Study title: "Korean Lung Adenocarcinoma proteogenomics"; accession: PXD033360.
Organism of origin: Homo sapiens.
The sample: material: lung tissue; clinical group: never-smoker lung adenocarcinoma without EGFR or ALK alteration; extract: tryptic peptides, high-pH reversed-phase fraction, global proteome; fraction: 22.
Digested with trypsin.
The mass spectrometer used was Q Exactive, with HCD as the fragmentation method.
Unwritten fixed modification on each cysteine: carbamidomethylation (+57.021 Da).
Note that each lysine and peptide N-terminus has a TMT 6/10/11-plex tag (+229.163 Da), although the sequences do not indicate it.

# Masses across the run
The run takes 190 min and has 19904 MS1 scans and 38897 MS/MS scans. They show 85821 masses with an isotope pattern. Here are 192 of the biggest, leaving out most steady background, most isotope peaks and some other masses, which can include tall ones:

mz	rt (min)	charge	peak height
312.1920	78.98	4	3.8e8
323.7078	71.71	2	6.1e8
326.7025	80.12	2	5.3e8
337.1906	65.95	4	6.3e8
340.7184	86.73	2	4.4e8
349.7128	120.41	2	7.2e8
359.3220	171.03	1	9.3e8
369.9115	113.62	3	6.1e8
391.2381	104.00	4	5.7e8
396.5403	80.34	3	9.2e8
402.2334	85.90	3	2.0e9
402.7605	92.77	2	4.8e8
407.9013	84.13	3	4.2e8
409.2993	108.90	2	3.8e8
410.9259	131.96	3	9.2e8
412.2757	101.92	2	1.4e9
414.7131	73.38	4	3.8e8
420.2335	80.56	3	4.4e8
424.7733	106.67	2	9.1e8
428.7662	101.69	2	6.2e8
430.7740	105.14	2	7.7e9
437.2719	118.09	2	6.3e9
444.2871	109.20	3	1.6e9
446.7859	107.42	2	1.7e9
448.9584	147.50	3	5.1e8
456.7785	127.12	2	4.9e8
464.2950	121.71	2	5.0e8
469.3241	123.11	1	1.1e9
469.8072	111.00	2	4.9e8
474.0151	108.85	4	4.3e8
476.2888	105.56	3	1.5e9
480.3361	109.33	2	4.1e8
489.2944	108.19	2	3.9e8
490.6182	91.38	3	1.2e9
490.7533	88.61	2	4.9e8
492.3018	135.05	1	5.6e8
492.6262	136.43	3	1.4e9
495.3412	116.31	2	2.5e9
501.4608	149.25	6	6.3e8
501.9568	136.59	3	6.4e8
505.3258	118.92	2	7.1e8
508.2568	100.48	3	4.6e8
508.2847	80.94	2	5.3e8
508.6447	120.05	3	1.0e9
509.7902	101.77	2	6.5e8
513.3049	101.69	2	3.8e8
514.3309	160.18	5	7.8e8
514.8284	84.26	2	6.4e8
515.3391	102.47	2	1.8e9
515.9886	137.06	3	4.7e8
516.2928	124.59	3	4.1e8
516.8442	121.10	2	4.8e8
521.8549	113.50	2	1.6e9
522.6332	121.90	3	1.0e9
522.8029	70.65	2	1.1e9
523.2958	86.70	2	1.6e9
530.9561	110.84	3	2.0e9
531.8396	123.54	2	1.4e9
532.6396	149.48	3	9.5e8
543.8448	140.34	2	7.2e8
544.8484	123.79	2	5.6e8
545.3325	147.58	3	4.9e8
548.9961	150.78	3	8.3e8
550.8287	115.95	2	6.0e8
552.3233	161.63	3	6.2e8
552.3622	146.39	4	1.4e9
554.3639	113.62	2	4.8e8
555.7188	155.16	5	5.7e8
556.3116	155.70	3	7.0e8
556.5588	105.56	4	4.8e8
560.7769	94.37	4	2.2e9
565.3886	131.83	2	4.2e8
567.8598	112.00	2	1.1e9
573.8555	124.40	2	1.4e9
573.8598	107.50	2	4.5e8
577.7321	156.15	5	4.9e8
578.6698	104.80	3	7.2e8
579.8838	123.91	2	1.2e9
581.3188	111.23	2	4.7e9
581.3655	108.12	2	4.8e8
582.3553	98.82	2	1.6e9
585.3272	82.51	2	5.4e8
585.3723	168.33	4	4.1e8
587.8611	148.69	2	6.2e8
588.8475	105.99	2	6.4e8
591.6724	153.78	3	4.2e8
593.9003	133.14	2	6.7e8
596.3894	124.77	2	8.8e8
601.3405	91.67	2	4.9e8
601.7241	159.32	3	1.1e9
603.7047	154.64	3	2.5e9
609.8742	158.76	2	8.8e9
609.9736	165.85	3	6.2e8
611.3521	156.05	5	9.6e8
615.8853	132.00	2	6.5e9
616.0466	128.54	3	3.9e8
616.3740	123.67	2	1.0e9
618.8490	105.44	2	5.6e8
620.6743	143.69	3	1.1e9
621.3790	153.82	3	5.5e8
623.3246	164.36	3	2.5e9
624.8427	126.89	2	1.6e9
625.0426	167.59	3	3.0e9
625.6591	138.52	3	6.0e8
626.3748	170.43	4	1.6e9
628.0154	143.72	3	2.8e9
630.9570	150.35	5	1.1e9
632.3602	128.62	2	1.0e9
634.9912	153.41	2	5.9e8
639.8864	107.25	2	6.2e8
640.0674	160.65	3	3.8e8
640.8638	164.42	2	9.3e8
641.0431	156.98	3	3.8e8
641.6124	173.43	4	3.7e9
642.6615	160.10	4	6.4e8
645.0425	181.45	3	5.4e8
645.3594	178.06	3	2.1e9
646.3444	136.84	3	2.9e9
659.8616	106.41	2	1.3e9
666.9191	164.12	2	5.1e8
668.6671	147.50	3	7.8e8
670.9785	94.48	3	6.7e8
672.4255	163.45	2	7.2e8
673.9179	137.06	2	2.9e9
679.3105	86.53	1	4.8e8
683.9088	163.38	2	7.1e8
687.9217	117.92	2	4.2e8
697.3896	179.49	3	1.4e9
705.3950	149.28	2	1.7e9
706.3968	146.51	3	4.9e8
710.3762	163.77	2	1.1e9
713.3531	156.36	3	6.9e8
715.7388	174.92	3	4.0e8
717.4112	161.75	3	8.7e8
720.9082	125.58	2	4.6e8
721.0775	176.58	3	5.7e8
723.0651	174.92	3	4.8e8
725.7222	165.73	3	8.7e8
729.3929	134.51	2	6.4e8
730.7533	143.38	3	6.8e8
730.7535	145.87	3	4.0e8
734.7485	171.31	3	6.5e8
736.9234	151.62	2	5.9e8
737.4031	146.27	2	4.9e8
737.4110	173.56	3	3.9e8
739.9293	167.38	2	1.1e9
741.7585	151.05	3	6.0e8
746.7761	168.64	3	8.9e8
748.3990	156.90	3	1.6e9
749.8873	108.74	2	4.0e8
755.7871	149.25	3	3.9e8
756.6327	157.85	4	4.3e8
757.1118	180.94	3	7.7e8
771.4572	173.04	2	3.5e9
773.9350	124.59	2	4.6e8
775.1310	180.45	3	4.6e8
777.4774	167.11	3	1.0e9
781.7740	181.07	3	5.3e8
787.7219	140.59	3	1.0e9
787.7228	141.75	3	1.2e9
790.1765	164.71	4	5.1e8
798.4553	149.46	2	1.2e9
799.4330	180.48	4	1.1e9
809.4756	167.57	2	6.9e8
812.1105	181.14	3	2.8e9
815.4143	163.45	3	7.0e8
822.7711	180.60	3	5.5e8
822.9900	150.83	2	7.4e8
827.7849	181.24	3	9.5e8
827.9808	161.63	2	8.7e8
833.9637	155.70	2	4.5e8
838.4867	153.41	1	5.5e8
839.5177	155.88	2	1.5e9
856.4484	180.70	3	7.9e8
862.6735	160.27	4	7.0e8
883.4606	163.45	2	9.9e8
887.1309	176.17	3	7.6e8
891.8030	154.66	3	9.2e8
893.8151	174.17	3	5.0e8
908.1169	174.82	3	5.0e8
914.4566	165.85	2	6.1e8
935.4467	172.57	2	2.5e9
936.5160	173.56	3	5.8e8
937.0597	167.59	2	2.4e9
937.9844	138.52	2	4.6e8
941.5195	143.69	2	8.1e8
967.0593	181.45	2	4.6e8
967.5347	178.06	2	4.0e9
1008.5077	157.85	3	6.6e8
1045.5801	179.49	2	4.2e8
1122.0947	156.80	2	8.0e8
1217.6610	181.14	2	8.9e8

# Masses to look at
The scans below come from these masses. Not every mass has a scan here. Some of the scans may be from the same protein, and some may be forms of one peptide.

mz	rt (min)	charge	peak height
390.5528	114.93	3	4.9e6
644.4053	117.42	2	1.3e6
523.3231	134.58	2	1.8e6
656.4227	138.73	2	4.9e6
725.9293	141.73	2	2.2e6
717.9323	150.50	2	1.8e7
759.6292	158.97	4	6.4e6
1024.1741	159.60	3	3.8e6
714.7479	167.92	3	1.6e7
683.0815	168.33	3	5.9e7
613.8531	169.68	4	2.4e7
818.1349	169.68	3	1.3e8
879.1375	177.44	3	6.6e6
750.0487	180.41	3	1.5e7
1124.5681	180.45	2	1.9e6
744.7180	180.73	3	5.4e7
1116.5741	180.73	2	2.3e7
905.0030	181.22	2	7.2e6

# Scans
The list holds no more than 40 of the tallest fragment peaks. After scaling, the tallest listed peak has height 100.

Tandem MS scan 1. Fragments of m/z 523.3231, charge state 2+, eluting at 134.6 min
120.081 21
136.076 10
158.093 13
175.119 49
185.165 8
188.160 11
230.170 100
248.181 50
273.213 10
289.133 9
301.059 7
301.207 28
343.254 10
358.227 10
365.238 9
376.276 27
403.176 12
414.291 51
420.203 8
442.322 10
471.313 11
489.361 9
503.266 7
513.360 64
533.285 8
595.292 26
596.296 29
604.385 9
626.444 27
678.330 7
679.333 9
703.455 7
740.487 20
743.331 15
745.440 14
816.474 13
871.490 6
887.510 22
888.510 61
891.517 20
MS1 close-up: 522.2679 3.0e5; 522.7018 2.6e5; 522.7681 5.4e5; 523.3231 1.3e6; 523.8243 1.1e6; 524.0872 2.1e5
Ion assignments:
intact tag	230.170
b3+	513.360
b2+	414.291
y1+	175.119
b1+	301.207
b4+	626.444
b5+	740.487
y6+	745.440
y1-NH3+	158.093
y3-NH3+	403.176
a1+	273.213
y2-NH3+	289.133
y4+	533.285
y3+	420.203
Putative peptide: ALVINMR
Estimated probability: 99%

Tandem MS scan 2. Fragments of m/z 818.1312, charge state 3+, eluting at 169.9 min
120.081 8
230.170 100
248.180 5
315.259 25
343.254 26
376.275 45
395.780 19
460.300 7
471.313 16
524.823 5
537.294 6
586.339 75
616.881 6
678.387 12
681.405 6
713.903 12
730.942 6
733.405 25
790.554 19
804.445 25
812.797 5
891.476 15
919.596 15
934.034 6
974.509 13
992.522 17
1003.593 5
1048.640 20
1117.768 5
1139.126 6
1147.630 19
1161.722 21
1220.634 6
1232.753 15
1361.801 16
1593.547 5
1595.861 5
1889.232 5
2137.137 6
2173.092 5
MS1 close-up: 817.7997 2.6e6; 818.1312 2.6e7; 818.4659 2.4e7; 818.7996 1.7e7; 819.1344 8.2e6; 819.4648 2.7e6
Ion assignments:
intact tag	230.170
b3+	586.339
y1+	376.275
b1+	343.254
b4+	733.405
a1+	315.259
b5+	804.445
y6+	1161.722
y5+	1048.640
y3+	790.554
y3++	395.780
b7+	992.522
b2+	471.313
y8+	1361.801
y7+	1232.753
y4+	919.596
b6+	891.476
b7-H2O+	974.509
F immonium	120.081
y4++	460.300
y7++	616.881
y8++	681.405
y13++	934.034
y9++	730.942
b9+	1220.634
y5++	524.823
Putative peptide: LQDFASTVEALEEGKK
Estimated probability: 99%

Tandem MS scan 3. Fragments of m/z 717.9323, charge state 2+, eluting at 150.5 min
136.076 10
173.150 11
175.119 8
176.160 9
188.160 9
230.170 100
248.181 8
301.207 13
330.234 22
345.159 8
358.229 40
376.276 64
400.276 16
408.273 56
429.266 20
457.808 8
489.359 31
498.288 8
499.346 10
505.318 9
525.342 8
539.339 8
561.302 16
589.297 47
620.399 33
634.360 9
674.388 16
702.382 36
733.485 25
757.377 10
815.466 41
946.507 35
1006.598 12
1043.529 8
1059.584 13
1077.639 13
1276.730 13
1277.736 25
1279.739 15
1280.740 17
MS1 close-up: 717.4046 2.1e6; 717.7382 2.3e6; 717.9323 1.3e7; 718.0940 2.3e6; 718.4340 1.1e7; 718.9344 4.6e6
Ion assignments:
intact tag	230.170
y1+	376.276
b3+	589.297
b5+	815.466
b1+	358.229
b4+	702.382
b6+	946.507
y3+	620.399
y2+	489.359
y4+	733.485
a1+	330.234
b2+	429.266
a3+	561.302
a4+	674.388
y7+	1077.639
b7+	1059.584
y6+	1006.598
internal ACI	345.159
Putative peptide: QACILMIK
Estimated probability: 99%

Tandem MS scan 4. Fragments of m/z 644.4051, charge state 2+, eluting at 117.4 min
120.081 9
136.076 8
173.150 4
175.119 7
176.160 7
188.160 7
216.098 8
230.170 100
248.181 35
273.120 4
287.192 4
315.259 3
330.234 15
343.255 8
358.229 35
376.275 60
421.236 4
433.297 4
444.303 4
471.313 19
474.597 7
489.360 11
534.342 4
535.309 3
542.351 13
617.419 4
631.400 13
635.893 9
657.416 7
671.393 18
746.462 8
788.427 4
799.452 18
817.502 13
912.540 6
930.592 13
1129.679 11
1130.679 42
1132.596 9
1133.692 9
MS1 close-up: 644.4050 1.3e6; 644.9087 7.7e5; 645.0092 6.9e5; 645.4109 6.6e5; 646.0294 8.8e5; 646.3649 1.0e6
Ion assignments:
intact tag	230.170
y1+	376.275
b1+	358.229
b2+	471.313
b4+	671.393
b5+	799.452
a1+	330.234
y5+	817.502
b3+	542.351
y2+	489.360
precursor-NH3++	635.893
y4+	746.462
b6+	912.540
y3+	617.419
Putative peptide: QLAEQIK
Estimated probability: 99%

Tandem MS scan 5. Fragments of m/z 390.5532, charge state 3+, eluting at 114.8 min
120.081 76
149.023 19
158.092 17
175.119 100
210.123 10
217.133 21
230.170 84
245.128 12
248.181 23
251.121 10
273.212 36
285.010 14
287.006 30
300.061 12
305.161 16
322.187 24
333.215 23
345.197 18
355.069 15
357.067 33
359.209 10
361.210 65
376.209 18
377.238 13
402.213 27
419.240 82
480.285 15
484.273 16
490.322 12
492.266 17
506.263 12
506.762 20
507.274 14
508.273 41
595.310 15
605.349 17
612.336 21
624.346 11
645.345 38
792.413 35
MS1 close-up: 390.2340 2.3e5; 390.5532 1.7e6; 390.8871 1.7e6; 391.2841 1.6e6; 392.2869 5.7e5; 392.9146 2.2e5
Ion assignments:
y1+	175.119
intact tag	230.170
y3+	419.240
F immonium	120.081
b1+	361.210
b2+	508.273
y5-NH3+	645.345
y6-NH3+	792.413
y3-NH3+	402.213
y2+	322.187
a1+	333.215
internal PF-CO	217.133
b4++	376.209
y1-NH3+	158.092
y2-NH3+	305.161
a2+	480.285
b3+	595.310
internal PF	245.128
y3++	210.123
Putative peptide: MFSRPFR
Estimated probability: 99%

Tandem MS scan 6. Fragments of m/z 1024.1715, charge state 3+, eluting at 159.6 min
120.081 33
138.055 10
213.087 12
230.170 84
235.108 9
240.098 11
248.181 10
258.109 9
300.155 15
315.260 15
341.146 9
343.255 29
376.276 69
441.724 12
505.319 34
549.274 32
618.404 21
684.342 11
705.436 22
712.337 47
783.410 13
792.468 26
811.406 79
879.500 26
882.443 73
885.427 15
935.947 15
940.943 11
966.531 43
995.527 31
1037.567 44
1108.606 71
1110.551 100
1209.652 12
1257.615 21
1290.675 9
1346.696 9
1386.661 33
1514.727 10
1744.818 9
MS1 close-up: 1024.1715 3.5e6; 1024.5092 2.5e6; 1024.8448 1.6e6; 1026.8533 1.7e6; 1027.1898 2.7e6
Ion assignments:
intact tag	230.170
y9+	1108.606
y1+	376.276
y8+	1037.567
y7+	966.531
y2+	505.319
F immonium	120.081
b1+	343.255
y6+	879.500
y5+	792.468
y4+	705.436
y3+	618.404
internal ALD	300.155
a1+	315.260
b12+	1744.818
Putative peptide: LCYVALDFEQEM[+15.9949]AM[+15.9949]AASSSSLEK
Estimated probability: 90%

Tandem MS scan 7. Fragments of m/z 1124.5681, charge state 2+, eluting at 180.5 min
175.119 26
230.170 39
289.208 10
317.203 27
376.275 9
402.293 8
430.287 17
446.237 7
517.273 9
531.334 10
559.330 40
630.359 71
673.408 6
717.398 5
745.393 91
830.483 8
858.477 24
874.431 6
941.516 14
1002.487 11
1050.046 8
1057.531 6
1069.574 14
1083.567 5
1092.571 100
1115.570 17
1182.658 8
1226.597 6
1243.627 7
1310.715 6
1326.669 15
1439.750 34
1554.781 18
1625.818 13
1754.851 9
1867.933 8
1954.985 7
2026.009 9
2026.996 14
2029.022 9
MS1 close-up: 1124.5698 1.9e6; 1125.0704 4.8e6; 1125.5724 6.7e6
Ion assignments:
precursor-CH4SO++	1092.571
b5+	745.393
b3+	559.330
intact tag	230.170
y13-CH4SO+	1439.750
b1+	317.203
y1+	175.119
b6+	858.477
y14-CH4SO+	1554.781
y10+	1115.570
b2+	430.287
y12-CH4SO+	1326.669
b8-CH4SO+	1069.574
b7-CH4SO+	941.516
y15-CH4SO+	1625.818
y9+	1002.487
a1+	289.208
a3+	531.334
y16-CH4SO+	1754.851
y5+	517.273
a6+	830.483
b9-CH4SO+	1182.658
a2+	402.293
y17-CH4SO+	1867.933
y4+	446.237
y11+	1243.627
y11-NH3+	1226.597
y8+	874.431
b10-CH4SO+	1310.715
a5+	717.398
Putative peptide: SLEADLM[+15.9949]QLQEDLAAAER
Estimated probability: 98%

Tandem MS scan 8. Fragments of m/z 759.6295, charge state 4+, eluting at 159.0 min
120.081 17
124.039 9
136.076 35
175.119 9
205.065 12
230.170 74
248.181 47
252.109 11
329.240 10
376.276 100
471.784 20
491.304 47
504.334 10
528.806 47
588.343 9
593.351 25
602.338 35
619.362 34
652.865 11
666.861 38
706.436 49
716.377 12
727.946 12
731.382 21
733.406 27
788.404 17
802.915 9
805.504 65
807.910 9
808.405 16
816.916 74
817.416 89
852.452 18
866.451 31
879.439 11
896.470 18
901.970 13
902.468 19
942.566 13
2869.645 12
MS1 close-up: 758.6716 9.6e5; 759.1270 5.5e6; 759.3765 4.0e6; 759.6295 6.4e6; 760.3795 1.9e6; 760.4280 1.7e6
Ion assignments:
y1+	376.276
b13++ isotope	817.416
intact tag	230.170
b13++	816.916
b5+	805.504
b4+	706.436
y2+	491.304
b7++	528.806
b9++	666.861
b8++	602.338
Y immonium	136.076
y3+	619.362
b14++	866.451
y4+	733.406
b3+	593.351
b10++	731.382
b6++	471.784
b15++ isotope	902.468
y5+	896.470
F immonium	120.081
b12++	788.404
b13-NH3++	808.405
b15++	901.970
b6+	942.566
internal M[+15.9949]G	205.065
y4-NH3+	716.377
internal HN	252.109
y5-NH3+	879.439
b1+	329.240
b13-H2O++	807.910
Putative peptide: VTYLVHNFEEGGGVAM[+15.9949]GMYNQDK selected as M+2
Estimated probability: 55%
Other possibilities: VTYLVHNFEEGGGVAMGM[+15.9949]YNQDK selected as M+2 (prob. 40%)
The site of the modification is ambiguous.

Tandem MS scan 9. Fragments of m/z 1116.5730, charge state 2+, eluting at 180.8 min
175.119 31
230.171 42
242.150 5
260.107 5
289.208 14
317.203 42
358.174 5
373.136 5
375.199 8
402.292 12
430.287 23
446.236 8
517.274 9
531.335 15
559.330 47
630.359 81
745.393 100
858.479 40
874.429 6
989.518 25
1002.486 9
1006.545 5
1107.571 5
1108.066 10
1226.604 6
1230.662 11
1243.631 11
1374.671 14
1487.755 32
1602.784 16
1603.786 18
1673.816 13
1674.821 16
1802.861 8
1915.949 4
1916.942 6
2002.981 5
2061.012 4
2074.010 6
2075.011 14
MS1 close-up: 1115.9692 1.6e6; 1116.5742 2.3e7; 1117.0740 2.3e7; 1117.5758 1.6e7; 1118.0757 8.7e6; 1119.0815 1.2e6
Relative to scan 7, the neutral mass is about 15.99 Da lighter. Recurring here: scan 7's b5+, b6+, y1+, y4+, y5+, y8+, y9+ and y11+.
Ion assignments:
b5+	745.393
b3+	559.330
intact tag	230.171
b1+	317.203
b6+	858.479
b11+	1487.755
y1+	175.119
b7+	989.518
b2+	430.287
b12+ isotope	1603.786
b12+	1602.784
y15+ isotope	1674.821
a3+	531.335
a1+	289.208
y12+	1374.671
y15+	1673.816
a2+	402.292
b9+	1230.662
y11+	1243.631
precursor-NH3++	1108.066
y5+	517.274
y9+	1002.486
y16+	1802.861
y4+	446.236
y3+	375.199
y17+ isotope	1916.942
y8+	874.429
y11-NH3+	1226.604
internal QED	373.136
y3-NH3+	358.174
precursor-H2O++	1107.571
internal MQ	260.107
internal QL	242.150
y17+	1915.949
Putative peptide: SLEADLMQLQEDLAAAER
Estimated probability: 99%

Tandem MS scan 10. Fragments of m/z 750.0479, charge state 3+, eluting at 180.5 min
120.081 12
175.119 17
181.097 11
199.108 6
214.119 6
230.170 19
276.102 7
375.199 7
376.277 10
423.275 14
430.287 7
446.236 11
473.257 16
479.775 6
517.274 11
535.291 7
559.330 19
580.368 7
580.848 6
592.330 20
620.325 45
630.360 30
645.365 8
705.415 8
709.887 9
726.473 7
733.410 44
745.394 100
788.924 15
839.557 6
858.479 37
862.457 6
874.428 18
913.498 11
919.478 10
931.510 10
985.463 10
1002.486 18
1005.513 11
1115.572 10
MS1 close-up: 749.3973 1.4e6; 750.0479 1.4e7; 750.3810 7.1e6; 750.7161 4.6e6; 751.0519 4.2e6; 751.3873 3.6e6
The same neutral mass as scan 7, at another charge and at about the same time. The peaks in common include that scan's b5+, b6+, y1+, y4+, y5+, y8+, y9+ and y10+.
Ion assignments:
b5+	745.394
b6+	858.479
intact tag	230.170
b3+	559.330
y9+	1002.486
y8+	874.428
y1+	175.119
y4+	446.236
y5+	517.274
b7+	1005.513
y10+	1115.572
y9-NH3+	985.463
b2+	430.287
internal M[+15.9949]Q	276.102
y3+	375.199
internal AAA	214.119
Putative peptide: SLEADLM[+15.9949]QLQEDLAAAER
Estimated probability: 99%

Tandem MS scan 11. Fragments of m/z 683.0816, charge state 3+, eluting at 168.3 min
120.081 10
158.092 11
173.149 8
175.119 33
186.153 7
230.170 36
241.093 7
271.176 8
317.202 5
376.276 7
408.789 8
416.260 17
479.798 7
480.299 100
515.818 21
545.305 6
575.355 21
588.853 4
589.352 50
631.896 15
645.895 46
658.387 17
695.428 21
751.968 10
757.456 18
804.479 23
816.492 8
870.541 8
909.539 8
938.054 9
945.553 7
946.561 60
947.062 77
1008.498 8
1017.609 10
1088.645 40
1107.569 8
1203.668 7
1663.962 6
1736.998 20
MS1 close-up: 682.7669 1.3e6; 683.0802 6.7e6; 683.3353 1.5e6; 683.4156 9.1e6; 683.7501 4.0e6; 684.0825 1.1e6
Ion assignments:
b5++	480.299
b7++	589.352
b8++	645.895
y9+	1088.645
intact tag	230.170
y1+	175.119
b9++	695.428
b6++	515.818
y6+	757.456
y3+	416.260
y5+	658.387
y1-NH3+	158.092
b10++	751.968
F immonium	120.081
y8+	1017.609
y2-NH3+	271.176
y7+	870.541
b11++	816.492
y10+	1203.668
y4+	545.305
b1+	317.202
Putative peptide: SGKLDAFLVLEQLR
Estimated probability: 99%

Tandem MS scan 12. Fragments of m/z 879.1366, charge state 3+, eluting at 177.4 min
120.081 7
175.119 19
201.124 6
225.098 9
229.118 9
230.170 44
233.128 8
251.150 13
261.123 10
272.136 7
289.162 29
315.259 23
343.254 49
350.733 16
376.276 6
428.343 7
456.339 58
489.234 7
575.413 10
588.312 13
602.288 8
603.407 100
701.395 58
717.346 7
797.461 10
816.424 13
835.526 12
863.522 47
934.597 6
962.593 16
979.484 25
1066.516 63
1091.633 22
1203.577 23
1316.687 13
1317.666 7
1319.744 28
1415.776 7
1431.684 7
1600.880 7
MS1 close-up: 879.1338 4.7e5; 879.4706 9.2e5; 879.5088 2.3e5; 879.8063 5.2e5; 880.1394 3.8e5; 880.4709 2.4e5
Ion assignments:
b3+	603.407
y9+	1066.516
b2+	456.339
y6+	701.395
b1+	343.254
b5+	863.522
intact tag	230.170
y2+	289.162
b9+	1319.744
y8+	979.484
y10+	1203.577
a1+	315.259
b7+	1091.633
y1+	175.119
b6+	962.593
y7+	816.424
y5+	588.312
internal LH	251.150
a5+	835.526
a3+	575.413
internal PY	261.123
internal HS	225.098
internal VE	229.118
internal PY-CO	233.128
y10++	602.288
y12+	1431.684
y2-NH3+	272.136
F immonium	120.081
internal PYVE	489.234
internal PYVELD	717.346
a2+	428.343
a6+	934.597
internal VE-CO	201.124
Putative peptide: LIFPYVELDLHSYDLGIENR
Estimated probability: 99%

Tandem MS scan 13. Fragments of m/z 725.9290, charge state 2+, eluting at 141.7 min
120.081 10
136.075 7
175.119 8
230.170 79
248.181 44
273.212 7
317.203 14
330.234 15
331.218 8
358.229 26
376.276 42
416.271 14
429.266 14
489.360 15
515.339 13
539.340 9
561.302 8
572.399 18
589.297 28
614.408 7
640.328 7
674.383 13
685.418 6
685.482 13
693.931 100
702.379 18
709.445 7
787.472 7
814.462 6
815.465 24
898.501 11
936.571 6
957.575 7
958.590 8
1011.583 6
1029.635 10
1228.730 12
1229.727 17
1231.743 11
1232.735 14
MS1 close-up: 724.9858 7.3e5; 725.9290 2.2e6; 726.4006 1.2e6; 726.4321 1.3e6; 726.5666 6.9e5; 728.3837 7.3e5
Against scan 3, this peptide measures about 15.99 Da heavier. Shared peaks include that scan's b1+, b2+, b3+, b4+, b5+, y1+ and y2+.
Ion assignments:
precursor-CH4SO++	693.931
intact tag	230.170
y1+	376.276
b3+	589.297
b1+	358.229
b5+	815.465
y3-CH4SO+	572.399
b4+	702.379
y2+	489.360
a1+	330.234
b2+	429.266
y4-CH4SO+	685.482
a4+	674.383
b6-CH4SO+	898.501
y7-CH4SO+	1029.635
a3+	561.302
y6-CH4SO+	958.590
a5+	787.472
b7-CH4SO+	1011.583
Putative peptide: QACILM[+15.9949]IK
Estimated probability: 99%

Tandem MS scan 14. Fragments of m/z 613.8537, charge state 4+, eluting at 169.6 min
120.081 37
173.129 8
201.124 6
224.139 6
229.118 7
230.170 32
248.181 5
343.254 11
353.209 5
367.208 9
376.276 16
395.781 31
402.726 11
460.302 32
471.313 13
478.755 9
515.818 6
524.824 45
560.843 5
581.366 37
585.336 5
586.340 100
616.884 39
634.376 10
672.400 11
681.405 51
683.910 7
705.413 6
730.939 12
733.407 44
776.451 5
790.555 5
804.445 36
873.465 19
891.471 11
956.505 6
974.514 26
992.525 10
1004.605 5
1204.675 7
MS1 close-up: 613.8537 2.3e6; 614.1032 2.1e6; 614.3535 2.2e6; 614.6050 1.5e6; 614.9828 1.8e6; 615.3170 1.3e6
The same neutral mass as scan 2, in a different charge state and at about the same time. Shared peaks include scan 2's y1+, y3+, y3++, y4++, y5++, y7++, y8++ and y9++.
Ion assignments:
b3+	586.340
y8++	681.405
y5++	524.824
b4+	733.407
y7++	616.884
F immonium	120.081
y6++	581.366
b5+	804.445
intact tag	230.170
y4++	460.302
y3++	395.781
b7-H2O+	974.514
b6-H2O+	873.465
y1+	376.276
b2+	471.313
y9++	730.939
b6+	891.471
b1+	343.254
y8-H2O++	672.400
b7+	992.525
internal TV-CO	173.129
internal VE	229.118
y5-H2O++	515.818
a4+	705.413
internal TV	201.124
y3+	790.555
a5+	776.451
Putative peptide: LQDFASTVEALEEGKK
Estimated probability: 99%

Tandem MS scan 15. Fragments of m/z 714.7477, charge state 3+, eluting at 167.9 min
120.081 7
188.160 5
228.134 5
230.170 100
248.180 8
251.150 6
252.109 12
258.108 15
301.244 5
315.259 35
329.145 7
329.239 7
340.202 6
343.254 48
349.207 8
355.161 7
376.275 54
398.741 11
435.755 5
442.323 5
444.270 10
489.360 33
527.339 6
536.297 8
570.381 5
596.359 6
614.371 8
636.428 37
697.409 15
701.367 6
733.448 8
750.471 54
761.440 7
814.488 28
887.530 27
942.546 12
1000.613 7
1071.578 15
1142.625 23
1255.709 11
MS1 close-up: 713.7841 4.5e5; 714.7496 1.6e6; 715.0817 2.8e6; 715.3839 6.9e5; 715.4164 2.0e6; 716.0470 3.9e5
Ion assignments:
intact tag	230.170
y1+	376.275
y4+	750.471
b1+	343.254
y3+	636.428
a1+	315.259
y2+	489.360
b6+	814.488
y5+	887.530
b9+	1142.625
b5-H2O+	697.409
b8+	1071.578
internal QE	258.108
b7+	942.546
internal HN	252.109
b10+	1255.709
y5++	444.270
b4+	614.371
y4-NH3+	733.448
F immonium	120.081
y6+	1000.613
internal QEA	329.145
internal LH	251.150
b3+	527.339
b4-H2O+	596.359
internal VQ	228.134
y5-NH3++	435.755
Putative peptide: IPSSTVQEALHNFLK
Estimated probability: 99%

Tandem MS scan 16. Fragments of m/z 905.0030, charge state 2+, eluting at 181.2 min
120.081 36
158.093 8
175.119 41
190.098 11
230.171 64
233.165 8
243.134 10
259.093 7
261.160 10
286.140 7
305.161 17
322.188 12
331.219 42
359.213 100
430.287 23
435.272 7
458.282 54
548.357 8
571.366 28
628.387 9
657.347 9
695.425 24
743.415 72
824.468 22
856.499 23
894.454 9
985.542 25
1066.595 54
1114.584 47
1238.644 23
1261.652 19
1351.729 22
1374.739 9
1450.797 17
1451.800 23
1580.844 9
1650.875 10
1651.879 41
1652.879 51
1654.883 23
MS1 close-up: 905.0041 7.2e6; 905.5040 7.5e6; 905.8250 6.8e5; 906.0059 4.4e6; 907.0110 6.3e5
Ion assignments:
b1+	359.213
b5+	743.415
intact tag	230.171
b2+	458.282
y8+	1066.595
b8+	1114.584
a1+	331.219
y1+	175.119
F immonium	120.081
b3+	571.366
b7+	985.542
y5+	695.425
b6+	856.499
a2+	430.287
y12+ isotope	1451.800
y10+	1238.644
y6+	824.468
y11+	1351.729
b9+	1261.652
y12+	1450.797
y2-NH3+	305.161
y2+	322.188
internal LE	243.134
internal FL	261.160
b10+	1374.739
b4+	628.387
internal FL-CO	233.165
y1-NH3+	158.093
y4+	548.357
internal LGD	286.140
internal EE	259.093
y3+	435.272
Putative peptide: EVLGDLEEFLIFR
Estimated probability: 99%

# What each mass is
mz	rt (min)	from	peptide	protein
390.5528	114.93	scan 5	MFSRPFR	RPL21
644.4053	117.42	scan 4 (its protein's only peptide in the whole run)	QLAEQIK	SEL1L3 (rests on one peptide)
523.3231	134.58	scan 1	ALVINMR	ABCA3
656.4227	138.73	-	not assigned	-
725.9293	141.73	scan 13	QACILM[+15.9949]IK	MYH11
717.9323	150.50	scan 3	QACILMIK	MYH11
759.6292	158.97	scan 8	VTYLVHNFEEGGGVAM[+15.9949]GMYNQDK selected as M+2 (site uncertain)	IDH1
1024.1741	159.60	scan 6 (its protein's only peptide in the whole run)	LCYVALDFEQEM[+15.9949]AM[+15.9949]AASSSSLEK	POTEI (rests on one peptide)
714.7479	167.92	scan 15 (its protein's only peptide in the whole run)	IPSSTVQEALHNFLK	RMDN2 (rests on one peptide)
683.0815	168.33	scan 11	SGKLDAFLVLEQLR	MYH11
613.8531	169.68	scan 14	LQDFASTVEALEEGKK	MYH11
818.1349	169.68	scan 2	LQDFASTVEALEEGKK	MYH11
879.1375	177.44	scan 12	LIFPYVELDLHSYDLGIENR	IDH1
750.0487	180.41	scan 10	SLEADLM[+15.9949]QLQEDLAAAER	MYH11
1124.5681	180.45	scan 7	SLEADLM[+15.9949]QLQEDLAAAER	MYH11
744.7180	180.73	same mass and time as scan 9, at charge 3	SLEADLMQLQEDLAAAER	MYH11
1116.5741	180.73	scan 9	SLEADLMQLQEDLAAAER	MYH11
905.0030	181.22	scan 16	EVLGDLEEFLIFR	ABCA3

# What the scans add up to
- Scans 1 and 16: 2 peptides of Phospholipid-transporting ATPase ABCA3 (ABCA3, Q99758). These scans cover residues 100-106 and 999-1011 of its 1704 residues.
- Scans 2, 3, 7, 9, 10, 11, 13 and 14: 4 peptides of Myosin-11 (MYH11, P35749). These scans cover residues 687-700, 745-752, 1380-1395 and 1684-1701 of its 1972 residues.
- Scans 8 and 12: 2 peptides of Isocitrate dehydrogenase [NADP] cytoplasmic (IDH1, O75874). These scans cover residues 30-49 and 165-187 of its 414 residues.